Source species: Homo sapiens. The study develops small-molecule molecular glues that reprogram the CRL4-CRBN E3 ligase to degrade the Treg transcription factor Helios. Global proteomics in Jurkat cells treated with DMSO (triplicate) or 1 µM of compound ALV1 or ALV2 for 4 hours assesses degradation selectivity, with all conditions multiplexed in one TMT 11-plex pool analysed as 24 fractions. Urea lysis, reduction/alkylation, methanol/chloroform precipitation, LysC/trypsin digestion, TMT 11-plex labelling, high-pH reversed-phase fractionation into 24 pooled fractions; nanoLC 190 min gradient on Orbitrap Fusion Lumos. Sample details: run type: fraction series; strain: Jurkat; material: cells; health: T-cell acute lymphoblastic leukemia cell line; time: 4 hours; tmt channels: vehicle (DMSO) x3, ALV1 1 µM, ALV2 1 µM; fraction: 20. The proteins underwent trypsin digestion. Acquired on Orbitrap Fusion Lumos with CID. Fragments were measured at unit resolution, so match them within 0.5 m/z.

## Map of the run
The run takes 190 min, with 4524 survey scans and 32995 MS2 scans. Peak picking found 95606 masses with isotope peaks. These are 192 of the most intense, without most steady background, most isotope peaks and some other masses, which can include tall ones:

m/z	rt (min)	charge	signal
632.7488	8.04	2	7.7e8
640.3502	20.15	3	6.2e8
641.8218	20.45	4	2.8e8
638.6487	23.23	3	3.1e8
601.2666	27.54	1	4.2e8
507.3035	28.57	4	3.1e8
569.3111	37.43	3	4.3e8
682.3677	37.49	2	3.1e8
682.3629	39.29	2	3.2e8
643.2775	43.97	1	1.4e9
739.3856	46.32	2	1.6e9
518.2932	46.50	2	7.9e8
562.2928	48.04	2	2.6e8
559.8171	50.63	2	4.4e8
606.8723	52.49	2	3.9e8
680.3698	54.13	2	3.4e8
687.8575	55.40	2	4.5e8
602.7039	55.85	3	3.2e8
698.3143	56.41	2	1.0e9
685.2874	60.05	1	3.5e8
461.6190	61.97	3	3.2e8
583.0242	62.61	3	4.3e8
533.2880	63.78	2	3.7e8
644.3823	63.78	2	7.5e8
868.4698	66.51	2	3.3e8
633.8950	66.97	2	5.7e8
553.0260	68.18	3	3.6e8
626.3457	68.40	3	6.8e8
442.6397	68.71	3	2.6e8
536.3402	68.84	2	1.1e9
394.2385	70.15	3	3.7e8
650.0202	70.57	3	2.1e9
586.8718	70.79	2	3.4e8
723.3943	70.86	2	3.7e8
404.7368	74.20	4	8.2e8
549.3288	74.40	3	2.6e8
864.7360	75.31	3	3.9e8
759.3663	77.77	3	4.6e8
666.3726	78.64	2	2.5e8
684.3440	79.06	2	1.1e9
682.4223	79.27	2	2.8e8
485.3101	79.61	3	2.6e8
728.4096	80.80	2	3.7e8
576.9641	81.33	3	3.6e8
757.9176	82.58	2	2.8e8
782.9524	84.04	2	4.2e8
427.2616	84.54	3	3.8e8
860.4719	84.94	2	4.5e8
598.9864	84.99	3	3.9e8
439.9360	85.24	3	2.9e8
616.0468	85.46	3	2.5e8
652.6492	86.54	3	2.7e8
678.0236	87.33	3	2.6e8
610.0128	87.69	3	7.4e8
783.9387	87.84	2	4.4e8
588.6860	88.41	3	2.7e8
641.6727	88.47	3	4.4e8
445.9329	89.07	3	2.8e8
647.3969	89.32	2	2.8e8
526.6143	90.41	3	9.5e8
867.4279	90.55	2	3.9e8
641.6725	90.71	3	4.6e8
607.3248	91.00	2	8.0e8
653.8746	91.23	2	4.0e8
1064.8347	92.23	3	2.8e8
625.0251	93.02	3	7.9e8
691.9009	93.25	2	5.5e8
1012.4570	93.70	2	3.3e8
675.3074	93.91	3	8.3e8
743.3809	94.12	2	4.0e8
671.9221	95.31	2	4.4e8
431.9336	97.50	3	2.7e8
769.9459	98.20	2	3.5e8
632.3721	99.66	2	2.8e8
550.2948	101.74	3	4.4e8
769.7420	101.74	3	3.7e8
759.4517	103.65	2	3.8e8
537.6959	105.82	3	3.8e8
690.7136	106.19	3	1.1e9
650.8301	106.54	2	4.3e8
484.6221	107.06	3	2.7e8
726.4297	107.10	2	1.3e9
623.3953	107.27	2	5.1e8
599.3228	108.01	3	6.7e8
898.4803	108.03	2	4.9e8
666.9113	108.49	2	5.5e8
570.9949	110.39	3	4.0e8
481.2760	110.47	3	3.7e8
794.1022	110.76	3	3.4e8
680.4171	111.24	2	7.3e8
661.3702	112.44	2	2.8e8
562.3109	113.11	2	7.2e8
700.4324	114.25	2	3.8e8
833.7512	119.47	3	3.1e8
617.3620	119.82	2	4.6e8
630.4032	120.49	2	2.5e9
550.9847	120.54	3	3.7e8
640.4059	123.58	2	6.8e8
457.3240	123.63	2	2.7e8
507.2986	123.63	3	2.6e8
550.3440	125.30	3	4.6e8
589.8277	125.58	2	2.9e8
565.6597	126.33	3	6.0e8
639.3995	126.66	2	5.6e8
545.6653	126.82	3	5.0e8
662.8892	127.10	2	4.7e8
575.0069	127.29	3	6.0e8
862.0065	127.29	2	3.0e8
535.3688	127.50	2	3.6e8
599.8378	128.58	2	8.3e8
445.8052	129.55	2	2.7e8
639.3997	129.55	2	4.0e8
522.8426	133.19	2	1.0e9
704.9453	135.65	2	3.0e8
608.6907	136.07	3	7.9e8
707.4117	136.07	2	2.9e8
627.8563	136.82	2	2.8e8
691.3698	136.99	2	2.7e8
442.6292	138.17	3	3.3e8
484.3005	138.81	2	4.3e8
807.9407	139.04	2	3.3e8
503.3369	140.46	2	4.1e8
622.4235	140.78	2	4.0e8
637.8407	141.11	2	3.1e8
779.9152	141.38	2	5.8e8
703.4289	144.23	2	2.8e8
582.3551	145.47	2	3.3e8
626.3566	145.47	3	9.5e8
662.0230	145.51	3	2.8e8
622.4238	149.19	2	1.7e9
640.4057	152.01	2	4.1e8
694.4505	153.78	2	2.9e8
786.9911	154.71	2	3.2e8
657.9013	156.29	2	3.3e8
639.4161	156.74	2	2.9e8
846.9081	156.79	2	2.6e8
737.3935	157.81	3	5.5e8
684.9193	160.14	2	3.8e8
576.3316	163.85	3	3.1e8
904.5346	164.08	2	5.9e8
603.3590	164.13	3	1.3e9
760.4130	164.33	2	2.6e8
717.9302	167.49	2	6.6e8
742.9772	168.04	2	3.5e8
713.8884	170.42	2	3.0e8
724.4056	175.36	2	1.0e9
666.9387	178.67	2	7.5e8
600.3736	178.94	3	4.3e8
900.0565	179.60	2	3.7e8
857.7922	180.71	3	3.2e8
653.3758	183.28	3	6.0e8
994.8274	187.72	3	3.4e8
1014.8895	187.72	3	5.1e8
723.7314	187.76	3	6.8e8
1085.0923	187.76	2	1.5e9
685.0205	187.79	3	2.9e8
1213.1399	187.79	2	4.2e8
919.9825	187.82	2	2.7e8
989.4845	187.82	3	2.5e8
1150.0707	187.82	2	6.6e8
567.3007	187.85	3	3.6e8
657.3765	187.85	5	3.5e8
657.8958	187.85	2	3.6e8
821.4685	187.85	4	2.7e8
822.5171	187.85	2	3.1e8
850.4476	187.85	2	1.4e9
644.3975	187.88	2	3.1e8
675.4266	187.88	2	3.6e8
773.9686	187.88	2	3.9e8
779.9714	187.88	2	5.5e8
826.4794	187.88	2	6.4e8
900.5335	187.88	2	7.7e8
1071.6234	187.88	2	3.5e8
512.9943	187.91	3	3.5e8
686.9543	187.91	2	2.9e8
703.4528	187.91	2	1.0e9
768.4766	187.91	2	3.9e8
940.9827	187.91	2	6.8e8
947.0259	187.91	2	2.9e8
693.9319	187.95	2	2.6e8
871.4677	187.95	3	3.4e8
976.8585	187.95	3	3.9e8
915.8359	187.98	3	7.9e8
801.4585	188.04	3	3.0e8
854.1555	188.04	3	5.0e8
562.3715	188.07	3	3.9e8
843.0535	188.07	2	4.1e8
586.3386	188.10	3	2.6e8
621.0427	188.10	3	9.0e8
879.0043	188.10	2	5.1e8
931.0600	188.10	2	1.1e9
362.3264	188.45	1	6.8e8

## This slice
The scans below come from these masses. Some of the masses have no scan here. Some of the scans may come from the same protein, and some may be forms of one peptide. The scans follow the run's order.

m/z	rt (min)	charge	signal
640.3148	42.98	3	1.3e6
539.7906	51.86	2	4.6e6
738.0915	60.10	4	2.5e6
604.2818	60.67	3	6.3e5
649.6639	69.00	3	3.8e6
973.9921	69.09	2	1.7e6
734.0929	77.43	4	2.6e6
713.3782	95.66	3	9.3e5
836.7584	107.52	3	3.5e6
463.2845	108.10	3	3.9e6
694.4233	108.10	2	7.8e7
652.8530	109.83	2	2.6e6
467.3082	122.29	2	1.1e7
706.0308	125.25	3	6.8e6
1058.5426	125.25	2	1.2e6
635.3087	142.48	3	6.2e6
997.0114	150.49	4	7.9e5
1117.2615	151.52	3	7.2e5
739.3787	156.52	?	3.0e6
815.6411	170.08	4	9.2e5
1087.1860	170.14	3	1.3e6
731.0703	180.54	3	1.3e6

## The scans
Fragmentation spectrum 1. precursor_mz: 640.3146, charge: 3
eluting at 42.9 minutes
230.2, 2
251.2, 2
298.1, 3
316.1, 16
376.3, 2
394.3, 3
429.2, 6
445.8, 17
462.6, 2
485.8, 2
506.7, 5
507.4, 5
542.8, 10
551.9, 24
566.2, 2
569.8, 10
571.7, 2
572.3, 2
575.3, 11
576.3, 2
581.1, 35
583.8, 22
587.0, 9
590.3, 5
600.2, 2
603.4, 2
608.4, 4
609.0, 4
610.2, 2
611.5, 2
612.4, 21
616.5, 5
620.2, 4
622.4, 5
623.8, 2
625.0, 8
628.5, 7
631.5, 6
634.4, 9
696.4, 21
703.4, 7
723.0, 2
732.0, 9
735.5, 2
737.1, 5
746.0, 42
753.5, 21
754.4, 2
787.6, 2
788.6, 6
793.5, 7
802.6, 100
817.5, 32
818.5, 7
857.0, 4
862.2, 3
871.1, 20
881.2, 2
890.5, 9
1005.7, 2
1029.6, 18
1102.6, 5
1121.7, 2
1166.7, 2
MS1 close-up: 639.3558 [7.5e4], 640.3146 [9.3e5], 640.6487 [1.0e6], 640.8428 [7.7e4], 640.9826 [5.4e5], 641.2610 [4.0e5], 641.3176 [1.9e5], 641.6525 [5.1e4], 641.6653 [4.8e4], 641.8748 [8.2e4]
Call: [TMT6plex]-ESGSLNPDHGPAVIHC[Carbamidomethyl] - 0.99
Source protein: Tyrosine-protein phosphatase non-receptor type 2 (PTPN2, P17706)
Marked peaks: y2-H2O+ at 298.1; y2+ at 316.1; y3+ at 429.2; y8++ at 445.8; y10-H2O++ at 542.8; y10++ at 551.9; b4-H2O+ at 572.3; b15+++ at 581.1; b9++ at 583.8; b4+ at 590.3; b10-H2O++ at 603.4; y11++ at 609.0; b10++ at 612.4; precursor-H2O+++ at 634.4; y6+ at 696.4; b5+ at 703.4; y7-H2O+ at 735.5; b13++ at 746.0; y7+ at 753.5; y7+ iso1 at 754.4; b14-H2O++ at 793.5; b14++ at 802.6; b6+ at 817.5; b6+ iso1 at 818.5; b15++ at 871.1; y8+ at 890.5; b8+ at 1029.6; y10+ at 1102.6; b9+ at 1166.7

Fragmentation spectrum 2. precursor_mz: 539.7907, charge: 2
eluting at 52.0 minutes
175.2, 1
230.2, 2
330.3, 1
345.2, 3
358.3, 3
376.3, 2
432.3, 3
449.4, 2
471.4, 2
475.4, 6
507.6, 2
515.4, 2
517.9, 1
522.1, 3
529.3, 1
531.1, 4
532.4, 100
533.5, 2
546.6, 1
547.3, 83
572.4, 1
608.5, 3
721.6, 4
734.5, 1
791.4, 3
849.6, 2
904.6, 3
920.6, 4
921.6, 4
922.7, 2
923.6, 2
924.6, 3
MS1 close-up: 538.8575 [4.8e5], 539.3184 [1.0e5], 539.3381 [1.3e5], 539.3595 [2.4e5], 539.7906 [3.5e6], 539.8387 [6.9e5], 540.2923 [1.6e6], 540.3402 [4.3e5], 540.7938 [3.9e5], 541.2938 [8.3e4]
Call: [TMT6plex]-DSDPFIR - 0.98
Source protein: Condensin-2 complex subunit D3 (NCAPD3, P42695)
Marked peaks: y1+ at 175.2; b1+ at 345.2; b2+ at 432.3; b3-H2O+ at 529.3; precursor-H2O++ at 531.1; y4+ at 532.4; y4+ iso1 at 533.5; b3+ at 547.3; b5+ at 791.4; b6+ at 904.6

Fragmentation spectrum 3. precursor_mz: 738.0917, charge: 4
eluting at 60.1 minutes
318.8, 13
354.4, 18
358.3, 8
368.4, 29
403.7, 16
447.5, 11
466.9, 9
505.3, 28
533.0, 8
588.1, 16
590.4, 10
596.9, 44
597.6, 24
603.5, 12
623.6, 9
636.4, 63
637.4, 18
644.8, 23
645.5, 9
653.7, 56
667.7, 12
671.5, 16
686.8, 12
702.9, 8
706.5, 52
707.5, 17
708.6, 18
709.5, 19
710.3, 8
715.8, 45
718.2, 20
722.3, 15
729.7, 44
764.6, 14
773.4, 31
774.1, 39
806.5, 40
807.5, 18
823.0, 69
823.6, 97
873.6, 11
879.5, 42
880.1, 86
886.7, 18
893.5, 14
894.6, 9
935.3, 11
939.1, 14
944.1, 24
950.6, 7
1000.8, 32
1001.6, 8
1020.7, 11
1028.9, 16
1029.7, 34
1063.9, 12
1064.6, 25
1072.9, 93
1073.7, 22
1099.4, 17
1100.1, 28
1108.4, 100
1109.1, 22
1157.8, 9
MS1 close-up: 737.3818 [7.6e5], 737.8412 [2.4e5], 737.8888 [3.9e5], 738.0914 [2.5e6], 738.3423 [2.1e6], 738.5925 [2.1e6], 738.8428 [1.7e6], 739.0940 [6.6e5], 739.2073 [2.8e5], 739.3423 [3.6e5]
Call: [TMT6plex]-QM[Oxidation]MVASGNQLVEC[Carbamidomethyl]QEC[Carbamidomethyl]HNLYHR - 0.60; or [TMT6plex]-QMM[Oxidation]VASGNQLVEC[Carbamidomethyl]QEC[Carbamidomethyl]HNLYHR - 0.40
Source protein: Integrator complex subunit 12 (INTS12, Q96CB8)
Marked peaks for the leading candidate: b1+ at 358.3; b2+ at 505.3; b3+ at 636.4; b3+ iso1 at 637.4; y15+++ at 667.7; b11++ at 702.9; y11++ at 773.4; b5+ at 806.5; b5+ iso1 at 807.5; y12++ at 823.0; y13++ at 879.5; b6+ at 893.5; b6+ iso1 at 894.6; b7+ at 950.6; y15++ at 1000.8; y16++ at 1028.9; b8+ at 1064.6; y17++ at 1072.9; y18++ at 1108.4; y19++ at 1157.8

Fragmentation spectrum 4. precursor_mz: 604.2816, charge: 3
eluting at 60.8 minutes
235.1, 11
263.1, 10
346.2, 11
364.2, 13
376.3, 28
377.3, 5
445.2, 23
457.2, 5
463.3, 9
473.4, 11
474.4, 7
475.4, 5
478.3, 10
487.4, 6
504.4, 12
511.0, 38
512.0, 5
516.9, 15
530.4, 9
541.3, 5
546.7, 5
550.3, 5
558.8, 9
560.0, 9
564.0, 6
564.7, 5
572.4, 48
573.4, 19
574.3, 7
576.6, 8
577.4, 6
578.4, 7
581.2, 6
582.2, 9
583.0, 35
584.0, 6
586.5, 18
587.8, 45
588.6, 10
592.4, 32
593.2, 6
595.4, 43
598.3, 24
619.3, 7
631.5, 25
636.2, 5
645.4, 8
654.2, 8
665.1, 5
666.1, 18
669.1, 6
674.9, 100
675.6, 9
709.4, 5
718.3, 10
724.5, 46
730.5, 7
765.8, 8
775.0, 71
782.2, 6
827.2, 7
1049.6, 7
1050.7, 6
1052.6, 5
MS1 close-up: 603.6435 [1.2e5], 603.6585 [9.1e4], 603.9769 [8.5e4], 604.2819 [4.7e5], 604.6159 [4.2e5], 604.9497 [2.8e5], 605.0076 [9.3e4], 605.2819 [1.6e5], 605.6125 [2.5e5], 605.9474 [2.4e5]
Call: DFTVSAMHGDMDQK[TMT6plex] - 0.99
Source protein: Eukaryotic initiation factor 4A-I (EIF4A1, P60842)
Marked peaks: a2+ at 235.1; b2+ at 263.1; b3-H2O+ at 346.2; b3+ at 364.2; y1+ at 376.3; y1+ iso1 at 377.3; b8++ or b4-H2O+ at 445.2; b4+ at 463.3; y2-NH3+ at 487.4; y2+ at 504.4; y7++ at 530.4; b5+ at 550.3; b11-H2O++ at 587.8; precursor-H2O+++ at 598.3; y3+ at 619.3; y9++ at 631.5; y10++ at 674.9; b13++ at 718.3; y11++ at 724.5; y12++ at 775.0

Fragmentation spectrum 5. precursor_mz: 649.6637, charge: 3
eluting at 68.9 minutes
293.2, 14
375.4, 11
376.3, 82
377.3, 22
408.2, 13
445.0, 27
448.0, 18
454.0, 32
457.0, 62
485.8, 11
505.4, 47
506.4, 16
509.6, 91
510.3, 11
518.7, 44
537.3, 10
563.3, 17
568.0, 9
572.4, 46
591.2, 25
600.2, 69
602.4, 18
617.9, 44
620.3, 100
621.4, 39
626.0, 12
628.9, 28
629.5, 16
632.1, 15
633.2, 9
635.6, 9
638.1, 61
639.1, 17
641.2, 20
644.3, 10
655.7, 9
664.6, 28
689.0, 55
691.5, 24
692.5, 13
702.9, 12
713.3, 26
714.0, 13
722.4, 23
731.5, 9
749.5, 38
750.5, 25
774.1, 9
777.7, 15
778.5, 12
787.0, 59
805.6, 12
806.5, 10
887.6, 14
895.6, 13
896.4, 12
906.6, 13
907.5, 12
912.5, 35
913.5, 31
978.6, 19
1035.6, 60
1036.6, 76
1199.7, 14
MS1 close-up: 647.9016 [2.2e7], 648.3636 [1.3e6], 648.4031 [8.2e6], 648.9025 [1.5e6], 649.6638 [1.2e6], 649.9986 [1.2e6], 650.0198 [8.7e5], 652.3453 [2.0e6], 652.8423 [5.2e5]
Call: [TMT6plex]-YGLQNTEYEDEK[TMT6plex] - 0.99
Source protein: Angiogenic factor with G patch and FHA domains 1 (AGGF1, Q8N302)
Marked peaks: y4++ at 375.4; y1+ at 376.3; y1+ iso1 at 377.3; b6-H2O++ at 445.0; b6++ at 454.0; y5++ at 457.0; y2+ at 505.4; y2+ iso1 at 506.4; b7-H2O++ at 509.6; b7++ at 518.7; b8++ at 600.2; y3-H2O+ at 602.4; y3+ at 620.3; y3+ iso1 at 621.4; y8++ at 628.9; b9++ at 664.6; b4+ at 691.5; b4+ iso1 at 692.5; y4-H2O+ at 731.5; y4+ at 749.5; b5+ at 805.6; b6+ at 906.6; y5+ at 912.5; b7+ at 1035.6

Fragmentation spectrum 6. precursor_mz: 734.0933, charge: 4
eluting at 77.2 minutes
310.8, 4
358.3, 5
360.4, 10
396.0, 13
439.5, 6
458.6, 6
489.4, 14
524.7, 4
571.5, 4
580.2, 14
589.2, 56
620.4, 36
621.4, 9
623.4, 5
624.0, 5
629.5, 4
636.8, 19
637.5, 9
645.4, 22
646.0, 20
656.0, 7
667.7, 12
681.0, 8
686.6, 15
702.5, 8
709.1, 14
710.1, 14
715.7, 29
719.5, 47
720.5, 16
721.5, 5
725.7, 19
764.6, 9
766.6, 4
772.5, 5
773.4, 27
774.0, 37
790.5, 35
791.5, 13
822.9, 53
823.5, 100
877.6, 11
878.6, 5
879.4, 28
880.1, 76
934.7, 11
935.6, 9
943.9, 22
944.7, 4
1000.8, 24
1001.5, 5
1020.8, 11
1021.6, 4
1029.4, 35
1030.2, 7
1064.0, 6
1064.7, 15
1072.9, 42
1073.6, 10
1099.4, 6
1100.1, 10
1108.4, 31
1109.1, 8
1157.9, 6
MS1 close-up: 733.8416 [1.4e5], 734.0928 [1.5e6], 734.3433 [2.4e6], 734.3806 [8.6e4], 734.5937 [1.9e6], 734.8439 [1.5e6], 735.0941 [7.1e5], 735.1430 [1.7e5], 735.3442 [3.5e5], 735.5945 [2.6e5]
Call: [TMT6plex]-QMMVASGNQLVEC[Carbamidomethyl]QEC[Carbamidomethyl]HNLYHR - 0.99
Source protein: Integrator complex subunit 12 (INTS12, Q96CB8)
Marked peaks: b1+ at 358.3; b5++ at 396.0; b2+ at 489.4; y4-NH3+ at 571.5; b3+ at 620.4; b3+ iso1 at 621.4; y15+++ at 667.7; y10++ at 709.1; y17+++ at 715.7; b4+ at 719.5; b4+ iso1 at 720.5; y11-H2O++ at 764.6; y11++ or b5-NH3+ at 773.4; b5+ at 790.5; b5+ iso1 at 791.5; y12++ at 822.9; b6+ at 877.6; b6+ iso1 at 878.6; y13++ at 879.4; b7+ or y14-H2O++ at 934.7; y14++ at 943.9; y15++ at 1000.8; y16++ at 1029.4; y17++ at 1072.9; y18++ at 1108.4; y19++ at 1157.9

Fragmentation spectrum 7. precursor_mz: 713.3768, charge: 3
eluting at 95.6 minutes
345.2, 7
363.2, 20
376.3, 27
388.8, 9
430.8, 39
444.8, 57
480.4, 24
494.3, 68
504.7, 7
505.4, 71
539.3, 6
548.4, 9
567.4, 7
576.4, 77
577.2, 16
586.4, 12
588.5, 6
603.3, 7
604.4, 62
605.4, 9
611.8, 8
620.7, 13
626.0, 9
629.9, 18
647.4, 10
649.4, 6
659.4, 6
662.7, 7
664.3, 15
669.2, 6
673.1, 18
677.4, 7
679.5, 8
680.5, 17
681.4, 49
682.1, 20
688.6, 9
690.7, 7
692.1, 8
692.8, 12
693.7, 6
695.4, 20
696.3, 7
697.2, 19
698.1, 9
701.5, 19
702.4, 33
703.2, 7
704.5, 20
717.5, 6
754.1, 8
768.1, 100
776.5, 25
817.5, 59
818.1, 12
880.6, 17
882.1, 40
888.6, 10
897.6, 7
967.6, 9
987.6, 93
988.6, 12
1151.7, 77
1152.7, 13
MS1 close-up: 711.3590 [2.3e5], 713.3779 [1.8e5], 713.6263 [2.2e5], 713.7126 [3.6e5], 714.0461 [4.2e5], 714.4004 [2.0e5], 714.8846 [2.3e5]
Call: [TMT6plex]-N[Deamidated]GHEGYVPSSYLVEK[TMT6plex] - 0.98
Source protein: Tyrosine-protein kinase ITK/TSK (ITK, Q08881)
Marked peaks: b1+ at 345.2; b5++ at 363.2; y1+ at 376.3; b6++ at 444.8; b7++ at 494.3; y2+ at 505.4; b3+ at 539.3; y8-H2O++ at 567.4; y8++ at 576.4; b9++ or y3-H2O+ at 586.4; y3+ at 604.4; y3+ iso1 at 605.4; y9++ at 626.0; b10++ at 629.9; b11-H2O++ at 702.4; y4+ at 717.5; b12++ at 768.1; b13++ at 817.5; y5+ at 880.6; b14++ at 882.1; b6+ or y14-H2O++ at 888.6; y14++ at 897.6; y6+ at 967.6; b7+ at 987.6; b7+ iso1 at 988.6; y8+ at 1151.7; y8+ iso1 at 1152.7

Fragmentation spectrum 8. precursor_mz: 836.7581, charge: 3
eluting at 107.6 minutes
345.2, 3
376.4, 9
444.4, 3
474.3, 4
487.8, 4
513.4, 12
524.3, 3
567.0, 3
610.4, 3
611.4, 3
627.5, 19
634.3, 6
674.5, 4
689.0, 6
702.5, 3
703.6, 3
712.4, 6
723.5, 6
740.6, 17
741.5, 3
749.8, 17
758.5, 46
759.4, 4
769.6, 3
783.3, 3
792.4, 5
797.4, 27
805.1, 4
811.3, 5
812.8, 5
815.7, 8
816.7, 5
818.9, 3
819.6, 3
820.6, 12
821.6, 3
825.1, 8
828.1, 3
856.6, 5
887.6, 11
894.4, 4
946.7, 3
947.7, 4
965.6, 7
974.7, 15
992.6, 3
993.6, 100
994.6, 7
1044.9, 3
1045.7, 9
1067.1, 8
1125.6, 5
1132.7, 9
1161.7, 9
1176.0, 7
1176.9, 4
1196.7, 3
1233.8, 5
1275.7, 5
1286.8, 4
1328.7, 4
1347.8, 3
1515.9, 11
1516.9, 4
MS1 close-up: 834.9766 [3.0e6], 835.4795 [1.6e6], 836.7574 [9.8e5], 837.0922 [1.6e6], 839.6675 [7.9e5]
Call: [TMT6plex]-DEC[Carbamidomethyl]YPVPANTSASFLNHK[TMT6plex] - 0.99
Source protein: Tetratricopeptide repeat protein 14 (TTC14, Q96N46)
Marked peaks: b1+ at 345.2; y1+ at 376.4; b2+ at 474.3; y2+ at 513.4; y8++ at 567.0; y3-NH3+ at 610.4; y3+ at 627.5; b3+ at 634.3; y10++ at 674.5; b10++ at 689.0; y4+ at 740.6; y4+ iso1 at 741.5; y12-H2O++ at 749.8; y12++ at 758.5; b4+ at 797.4; y14++ at 856.6; y5+ at 887.6; b5+ at 894.4; a6+ at 965.6; y6+ at 974.7; b6+ at 993.6; b6+ iso1 at 994.6; y7+ at 1045.7; b17++ at 1067.1; y8+ at 1132.7; b8+ at 1161.7; y9+ at 1233.8; b9+ at 1275.7; y10+ at 1347.8; y12+ at 1515.9

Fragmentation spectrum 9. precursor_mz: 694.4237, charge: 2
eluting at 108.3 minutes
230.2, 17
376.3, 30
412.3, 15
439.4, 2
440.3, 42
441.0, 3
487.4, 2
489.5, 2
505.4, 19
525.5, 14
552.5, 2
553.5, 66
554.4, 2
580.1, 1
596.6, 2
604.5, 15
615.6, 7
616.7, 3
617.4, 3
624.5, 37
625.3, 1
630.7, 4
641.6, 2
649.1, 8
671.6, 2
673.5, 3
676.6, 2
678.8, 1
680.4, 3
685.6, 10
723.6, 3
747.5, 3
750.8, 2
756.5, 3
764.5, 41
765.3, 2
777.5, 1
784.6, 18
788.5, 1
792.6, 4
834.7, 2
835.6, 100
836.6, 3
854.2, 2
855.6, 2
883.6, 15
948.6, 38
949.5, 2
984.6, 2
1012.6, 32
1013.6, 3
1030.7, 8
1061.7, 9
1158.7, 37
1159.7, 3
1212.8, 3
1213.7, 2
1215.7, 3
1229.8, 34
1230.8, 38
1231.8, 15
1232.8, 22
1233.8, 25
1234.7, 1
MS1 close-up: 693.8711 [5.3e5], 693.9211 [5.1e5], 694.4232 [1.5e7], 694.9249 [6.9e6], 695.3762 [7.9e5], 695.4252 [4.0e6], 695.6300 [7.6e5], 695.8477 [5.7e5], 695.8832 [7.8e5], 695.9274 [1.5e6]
Call: [TMT6plex]-PLIAC[Carbamidomethyl]VEK[TMT6plex] - 0.99
Source protein: Cullin-4A (CUL4A, Q13619)
Marked peaks: y1+ at 376.3; a2+ at 412.3; b2+ at 440.3; y2-H2O+ at 487.4; y2+ at 505.4; a3+ at 525.5; b3+ at 553.5; b3+ iso1 at 554.4; y3+ at 604.5; b4+ at 624.5; precursor-H2O++ at 685.6; y4-NH3+ at 747.5; a5+ at 756.5; y4+ at 764.5; y4+ iso1 at 765.3; b5+ at 784.6; y5+ at 835.6; y5+ iso1 at 836.6; a6+ at 855.6; b6+ at 883.6; y6+ at 948.6; y6+ iso1 at 949.5; a7+ at 984.6; b7+ at 1012.6; b7+ iso1 at 1013.6; y7+ at 1061.7

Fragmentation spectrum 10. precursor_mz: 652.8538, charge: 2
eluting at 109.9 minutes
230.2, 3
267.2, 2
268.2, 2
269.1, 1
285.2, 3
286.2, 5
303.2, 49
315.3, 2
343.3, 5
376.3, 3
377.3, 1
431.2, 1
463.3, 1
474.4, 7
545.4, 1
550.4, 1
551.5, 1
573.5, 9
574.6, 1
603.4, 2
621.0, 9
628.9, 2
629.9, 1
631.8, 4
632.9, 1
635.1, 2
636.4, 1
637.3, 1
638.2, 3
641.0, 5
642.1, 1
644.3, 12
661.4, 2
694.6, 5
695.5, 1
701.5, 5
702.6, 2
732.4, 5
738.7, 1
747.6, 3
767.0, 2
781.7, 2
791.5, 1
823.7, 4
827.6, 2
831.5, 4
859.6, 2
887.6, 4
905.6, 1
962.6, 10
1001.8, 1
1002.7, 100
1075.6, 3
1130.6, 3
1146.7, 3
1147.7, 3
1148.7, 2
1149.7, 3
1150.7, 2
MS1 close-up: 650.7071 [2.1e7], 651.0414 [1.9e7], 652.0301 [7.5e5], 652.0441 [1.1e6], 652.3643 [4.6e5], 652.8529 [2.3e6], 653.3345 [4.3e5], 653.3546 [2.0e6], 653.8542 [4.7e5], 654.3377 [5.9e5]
Call: [TMT6plex]-LMVAGWDQR - 0.99
Source protein: Proteasome subunit beta type-9 (PSMB9, P28065)
Marked peaks: y2-H2O+ at 285.2; y2-NH3+ at 286.2; y2+ at 303.2; b1+ at 343.3; b2+ at 474.4; b3+ at 573.5; b3+ iso1 at 574.6; b5+ at 701.5; b5+ iso1 at 702.6; y6+ at 732.4; y7+ at 831.5; a6+ at 859.6; b6+ at 887.6; y8+ at 962.6; b7+ at 1002.7; b8+ at 1130.6

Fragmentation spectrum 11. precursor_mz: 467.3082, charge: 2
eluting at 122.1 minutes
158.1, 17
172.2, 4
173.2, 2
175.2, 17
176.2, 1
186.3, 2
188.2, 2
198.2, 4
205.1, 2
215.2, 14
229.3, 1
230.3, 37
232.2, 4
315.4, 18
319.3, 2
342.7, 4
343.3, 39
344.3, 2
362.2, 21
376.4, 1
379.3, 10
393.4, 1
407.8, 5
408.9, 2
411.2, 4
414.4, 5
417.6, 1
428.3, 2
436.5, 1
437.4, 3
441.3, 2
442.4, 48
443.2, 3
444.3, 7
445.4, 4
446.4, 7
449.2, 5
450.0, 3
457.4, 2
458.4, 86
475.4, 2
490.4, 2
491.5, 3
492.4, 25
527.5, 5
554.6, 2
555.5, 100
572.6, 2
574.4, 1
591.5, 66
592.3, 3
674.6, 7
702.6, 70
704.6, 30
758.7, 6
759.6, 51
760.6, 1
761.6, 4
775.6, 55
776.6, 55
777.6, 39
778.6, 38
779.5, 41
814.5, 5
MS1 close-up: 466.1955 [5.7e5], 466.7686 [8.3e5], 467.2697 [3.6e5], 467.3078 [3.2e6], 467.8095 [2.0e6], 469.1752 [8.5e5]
Call: no peptide assigned

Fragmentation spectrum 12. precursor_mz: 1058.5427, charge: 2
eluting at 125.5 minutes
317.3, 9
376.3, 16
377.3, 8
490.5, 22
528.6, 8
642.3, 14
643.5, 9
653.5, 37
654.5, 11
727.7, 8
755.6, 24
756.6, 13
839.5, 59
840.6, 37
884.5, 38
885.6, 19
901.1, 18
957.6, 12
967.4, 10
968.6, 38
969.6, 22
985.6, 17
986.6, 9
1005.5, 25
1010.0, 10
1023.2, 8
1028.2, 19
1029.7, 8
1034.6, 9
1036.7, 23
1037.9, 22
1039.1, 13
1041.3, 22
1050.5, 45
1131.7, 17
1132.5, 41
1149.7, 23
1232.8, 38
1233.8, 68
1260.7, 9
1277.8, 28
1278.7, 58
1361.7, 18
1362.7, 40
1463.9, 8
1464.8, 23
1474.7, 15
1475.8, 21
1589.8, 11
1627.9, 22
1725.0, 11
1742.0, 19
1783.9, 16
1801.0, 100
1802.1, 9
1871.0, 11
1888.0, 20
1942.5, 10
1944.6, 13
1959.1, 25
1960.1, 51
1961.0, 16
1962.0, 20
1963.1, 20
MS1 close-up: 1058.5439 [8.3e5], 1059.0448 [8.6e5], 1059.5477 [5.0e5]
Call: [TMT6plex]-SPNNLETYEWYNK[TMT6plex] - 0.99
Source protein: Tyrosine-protein kinase ITK/TSK (ITK, Q08881)
Marked peaks: b1+ at 317.3; y1+ at 376.3; y2+ at 490.5; b4+ at 642.3; y3+ at 653.5; y3+ iso1 at 654.5; b5+ at 755.6; b5+ iso1 at 756.6; y4+ at 839.5; y4+ iso1 at 840.6; b6+ at 884.5; b6+ iso1 at 885.6; y5+ at 968.6; y5+ iso1 at 969.6; b7+ at 985.6; b7+ iso1 at 986.6; y6+ at 1131.7; y7+ at 1232.8; b9-NH3+ at 1260.7; b9+ at 1277.8; y8+ at 1361.7; b10+ at 1463.9; y9+ at 1474.7

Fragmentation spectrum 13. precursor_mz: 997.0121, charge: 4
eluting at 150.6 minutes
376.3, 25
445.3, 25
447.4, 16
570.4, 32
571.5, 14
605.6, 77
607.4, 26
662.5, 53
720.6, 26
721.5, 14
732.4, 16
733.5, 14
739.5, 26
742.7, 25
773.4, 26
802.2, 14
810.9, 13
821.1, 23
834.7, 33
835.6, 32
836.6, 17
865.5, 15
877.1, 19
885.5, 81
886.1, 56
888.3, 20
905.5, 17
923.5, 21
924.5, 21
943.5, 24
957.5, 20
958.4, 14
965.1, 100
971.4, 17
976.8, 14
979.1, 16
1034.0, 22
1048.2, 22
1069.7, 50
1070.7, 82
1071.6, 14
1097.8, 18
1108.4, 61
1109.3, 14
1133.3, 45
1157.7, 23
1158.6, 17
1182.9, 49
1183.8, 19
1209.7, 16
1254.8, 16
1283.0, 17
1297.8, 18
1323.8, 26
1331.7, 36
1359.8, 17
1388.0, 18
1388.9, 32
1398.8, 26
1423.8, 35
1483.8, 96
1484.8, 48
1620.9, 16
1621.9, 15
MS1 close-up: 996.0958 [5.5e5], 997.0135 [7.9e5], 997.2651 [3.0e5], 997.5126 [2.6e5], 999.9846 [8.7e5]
Call: unassigned

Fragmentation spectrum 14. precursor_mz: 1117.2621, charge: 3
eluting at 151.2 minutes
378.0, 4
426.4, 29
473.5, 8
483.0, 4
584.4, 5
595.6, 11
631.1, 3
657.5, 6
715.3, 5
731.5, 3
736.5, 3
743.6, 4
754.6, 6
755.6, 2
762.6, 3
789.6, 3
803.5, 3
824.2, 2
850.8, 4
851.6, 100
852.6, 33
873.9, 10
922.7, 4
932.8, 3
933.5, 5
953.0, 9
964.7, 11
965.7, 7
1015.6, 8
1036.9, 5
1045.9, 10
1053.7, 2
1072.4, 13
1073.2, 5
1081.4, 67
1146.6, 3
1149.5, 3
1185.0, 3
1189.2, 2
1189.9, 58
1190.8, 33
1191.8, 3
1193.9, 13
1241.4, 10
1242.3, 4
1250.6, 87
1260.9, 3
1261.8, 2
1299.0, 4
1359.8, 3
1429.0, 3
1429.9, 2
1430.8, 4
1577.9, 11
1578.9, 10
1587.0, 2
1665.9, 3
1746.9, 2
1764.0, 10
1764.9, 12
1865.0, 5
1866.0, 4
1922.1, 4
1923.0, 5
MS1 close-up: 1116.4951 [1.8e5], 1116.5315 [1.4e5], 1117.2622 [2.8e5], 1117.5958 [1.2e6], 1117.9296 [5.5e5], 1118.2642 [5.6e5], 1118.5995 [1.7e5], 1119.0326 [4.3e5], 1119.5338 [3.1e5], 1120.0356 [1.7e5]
Call: [TMT6plex]-ETSTNGPVSQEAFSVTGPAAPGALPPPSPK[TMT6plex] - 0.99
Source protein: Isoform 2 of E3 ubiquitin-protein ligase ZNF598 (ZNF598, Q86UK7-2)
Marked peaks: y5++ at 378.0; y6++ at 426.4; y2+ at 473.5; y7++ at 483.0; y10++ at 595.6; y11++ at 631.1; y4+ at 657.5; y5-H2O+ at 736.5; y14++ at 743.6; y5+ at 754.6; y5+ iso1 at 755.6; b5+ at 762.6; y6+ at 851.6; y6+ iso1 at 852.6; b15-H2O++ at 873.9; b17-H2O++ or b17-NH3++ at 953.0; y7+ at 964.7; y7+ iso1 at 965.7; b8+ at 1015.6; b19++ at 1045.9; b20-H2O++ at 1072.4; b20++ at 1081.4; y10+ at 1189.9; y10+ iso1 at 1190.8; b23++ at 1193.9; b24-H2O++ at 1241.4; y11+ at 1260.9; y11+ iso1 at 1261.8; b25++ at 1299.0; b11+ at 1359.8; y13+ at 1429.0; y13+ iso1 at 1429.9; b12+ at 1430.8; b13+ at 1577.9; b13+ iso1 at 1578.9; y15+ at 1587.0; b15-NH3+ at 1746.9; b15+ at 1764.0; b15+ iso1 at 1764.9; b16+ at 1865.0; b16+ iso1 at 1866.0; b17+ at 1922.1; b17+ iso1 at 1923.0

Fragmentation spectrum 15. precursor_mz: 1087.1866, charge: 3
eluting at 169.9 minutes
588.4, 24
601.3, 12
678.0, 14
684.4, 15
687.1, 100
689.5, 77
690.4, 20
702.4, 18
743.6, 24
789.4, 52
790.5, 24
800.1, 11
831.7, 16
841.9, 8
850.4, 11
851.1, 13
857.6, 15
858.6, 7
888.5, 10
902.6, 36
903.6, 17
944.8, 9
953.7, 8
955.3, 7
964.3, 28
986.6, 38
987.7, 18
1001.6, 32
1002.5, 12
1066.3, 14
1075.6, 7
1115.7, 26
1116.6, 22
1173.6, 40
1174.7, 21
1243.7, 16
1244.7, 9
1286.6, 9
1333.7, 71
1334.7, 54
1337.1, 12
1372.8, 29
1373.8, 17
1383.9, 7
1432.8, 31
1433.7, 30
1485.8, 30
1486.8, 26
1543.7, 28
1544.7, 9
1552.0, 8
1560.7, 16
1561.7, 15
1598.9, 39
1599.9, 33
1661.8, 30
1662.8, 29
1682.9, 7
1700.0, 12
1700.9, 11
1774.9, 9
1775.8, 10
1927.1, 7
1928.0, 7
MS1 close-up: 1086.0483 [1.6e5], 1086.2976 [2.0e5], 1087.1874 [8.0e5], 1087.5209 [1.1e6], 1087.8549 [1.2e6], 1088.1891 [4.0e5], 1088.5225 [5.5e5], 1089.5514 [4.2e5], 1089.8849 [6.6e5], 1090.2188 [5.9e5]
Call: [TMT6plex]-ASAETPAEEQELLTQVC[Carbamidomethyl]GDVLSTC[Carbamidomethyl]EHR - 0.99
Source protein: Condensin-2 complex subunit D3 (NCAPD3, P42695)
Marked peaks: b4+ at 588.4; y4+ at 601.3; y5-H2O+ at 684.4; b11++ at 687.1; b5+ at 689.5; b5+ iso1 at 690.4; y5+ at 702.4; b12++ at 743.6; y6+ at 789.4; y6+ iso1 at 790.5; b13++ at 800.1; y14++ at 831.7; b14++ at 850.4; b7+ at 857.6; b7+ iso1 at 858.6; y7+ at 902.6; y7+ iso1 at 903.6; y16++ at 944.8; b16-H2O++ at 955.3; b16++ at 964.3; b8+ at 986.6; b8+ iso1 at 987.7; y8+ at 1001.6; y8+ iso1 at 1002.5; b9+ at 1115.7; y9+ at 1116.6; y10+ at 1173.6; y10+ iso1 at 1174.7; b10+ at 1243.7; b10+ iso1 at 1244.7; y22++ at 1286.6; y11+ at 1333.7; y11+ iso1 at 1334.7; b11+ at 1372.8; b11+ iso1 at 1373.8; y12+ at 1432.8; y12+ iso1 at 1433.7; b12+ at 1485.8; b12+ iso1 at 1486.8; y13-NH3+ or b26++ at 1543.7; y13+ at 1560.7; y13+ iso1 at 1561.7; b13+ at 1598.9; b13+ iso1 at 1599.9; y14+ at 1661.8; y14+ iso1 at 1662.8; b14-NH3+ at 1682.9; b14+ at 1700.0; b14+ iso1 at 1700.9; y15+ at 1774.9; y15+ iso1 at 1775.8; b16+ at 1927.1; b16+ iso1 at 1928.0

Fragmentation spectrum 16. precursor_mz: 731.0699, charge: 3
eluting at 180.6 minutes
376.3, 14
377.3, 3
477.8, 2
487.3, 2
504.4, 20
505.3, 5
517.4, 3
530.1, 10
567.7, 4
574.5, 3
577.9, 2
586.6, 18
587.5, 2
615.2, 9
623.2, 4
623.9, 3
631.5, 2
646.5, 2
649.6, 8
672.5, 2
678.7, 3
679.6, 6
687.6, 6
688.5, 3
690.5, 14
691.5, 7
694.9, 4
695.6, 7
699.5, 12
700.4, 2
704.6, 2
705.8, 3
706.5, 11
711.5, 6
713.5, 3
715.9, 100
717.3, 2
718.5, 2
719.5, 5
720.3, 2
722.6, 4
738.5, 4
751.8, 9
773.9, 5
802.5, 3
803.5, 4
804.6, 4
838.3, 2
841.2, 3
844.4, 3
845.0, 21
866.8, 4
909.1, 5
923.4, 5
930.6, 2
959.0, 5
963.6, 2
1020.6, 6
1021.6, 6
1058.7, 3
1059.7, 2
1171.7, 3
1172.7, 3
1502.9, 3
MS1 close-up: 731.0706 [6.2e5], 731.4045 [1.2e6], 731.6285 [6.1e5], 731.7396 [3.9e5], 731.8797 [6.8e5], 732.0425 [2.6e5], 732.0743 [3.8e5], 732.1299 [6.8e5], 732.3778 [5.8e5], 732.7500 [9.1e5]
Call: [TMT6plex]-GSTVLDQQLGC[Carbamidomethyl]LWQK[TMT6plex] - 0.99
Source protein: WD repeat-containing protein 1 (WDR1, O75083)
Marked peaks: y1+ at 376.3; y1+ iso1 at 377.3; y2+ at 504.4; y2+ iso1 at 505.3; b8++ at 530.1; b4+ at 574.5; b9++ at 586.6; b10++ at 615.2; y8++ at 631.5; y3-H2O+ at 672.5; b5+ at 687.6; b5+ iso1 at 688.5; y3+ at 690.5; y3+ iso1 at 691.5; b11++ at 694.9; b12++ at 751.8; b6+ at 802.5; y4+ at 803.5; b7+ at 930.6; y5+ at 963.6; y6+ at 1020.6; b8+ at 1058.7; b8+ iso1 at 1059.7; b9+ at 1171.7

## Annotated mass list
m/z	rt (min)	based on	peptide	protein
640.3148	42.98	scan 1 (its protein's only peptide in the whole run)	[TMT6plex]-ESGSLNPDHGPAVIHC[Carbamidomethyl]	PTPN2 (rests on one peptide)
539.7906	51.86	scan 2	[TMT6plex]-DSDPFIR	NCAPD3
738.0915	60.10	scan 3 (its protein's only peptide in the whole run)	[TMT6plex]-QM[Oxidation]MVASGNQLVEC[Carbamidomethyl]QEC[Carbamidomethyl]HNLYHR (site uncertain)	INTS12 (rests on one peptide)
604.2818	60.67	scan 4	DFTVSAMHGDMDQK[TMT6plex]	EIF4A1
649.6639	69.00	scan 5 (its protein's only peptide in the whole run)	[TMT6plex]-YGLQNTEYEDEK[TMT6plex]	AGGF1 (rests on one peptide)
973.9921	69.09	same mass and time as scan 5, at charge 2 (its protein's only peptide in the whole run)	[TMT6plex]-YGLQNTEYEDEK[TMT6plex]	AGGF1 (rests on one peptide)
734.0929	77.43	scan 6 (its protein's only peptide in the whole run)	[TMT6plex]-QMMVASGNQLVEC[Carbamidomethyl]QEC[Carbamidomethyl]HNLYHR	INTS12 (rests on one peptide)
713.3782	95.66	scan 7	[TMT6plex]-N[Deamidated]GHEGYVPSSYLVEK[TMT6plex]	ITK
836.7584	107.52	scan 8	[TMT6plex]-DEC[Carbamidomethyl]YPVPANTSASFLNHK[TMT6plex]	TTC14
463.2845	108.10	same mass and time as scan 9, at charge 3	[TMT6plex]-PLIAC[Carbamidomethyl]VEK[TMT6plex]	CUL4A
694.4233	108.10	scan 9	[TMT6plex]-PLIAC[Carbamidomethyl]VEK[TMT6plex]	CUL4A
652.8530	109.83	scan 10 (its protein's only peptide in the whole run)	[TMT6plex]-LMVAGWDQR	PSMB9 (rests on one peptide)
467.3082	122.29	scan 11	not assigned	-
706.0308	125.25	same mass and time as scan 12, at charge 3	[TMT6plex]-SPNNLETYEWYNK[TMT6plex]	ITK
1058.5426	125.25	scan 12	[TMT6plex]-SPNNLETYEWYNK[TMT6plex]	ITK
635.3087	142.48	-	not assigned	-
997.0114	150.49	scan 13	not assigned	-
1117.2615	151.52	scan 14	[TMT6plex]-ETSTNGPVSQEAFSVTGPAAPGALPPPSPK[TMT6plex]	ZNF598
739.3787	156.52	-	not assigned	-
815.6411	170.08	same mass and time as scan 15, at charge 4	[TMT6plex]-ASAETPAEEQELLTQVC[Carbamidomethyl]GDVLSTC[Carbamidomethyl]EHR	NCAPD3
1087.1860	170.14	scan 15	[TMT6plex]-ASAETPAEEQELLTQVC[Carbamidomethyl]GDVLSTC[Carbamidomethyl]EHR	NCAPD3
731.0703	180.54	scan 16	[TMT6plex]-GSTVLDQQLGC[Carbamidomethyl]LWQK[TMT6plex]	WDR1

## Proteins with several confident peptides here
- Scans 2 and 15: 2 peptides of Condensin-2 complex subunit D3 (NCAPD3, P42695). These scans cover residues 808-834 and 989-995 of its 1498 residues.
- Scans 7 and 12: 2 peptides of Tyrosine-protein kinase ITK/TSK (ITK, Q08881). These scans cover residues 215-242 of its 620 residues.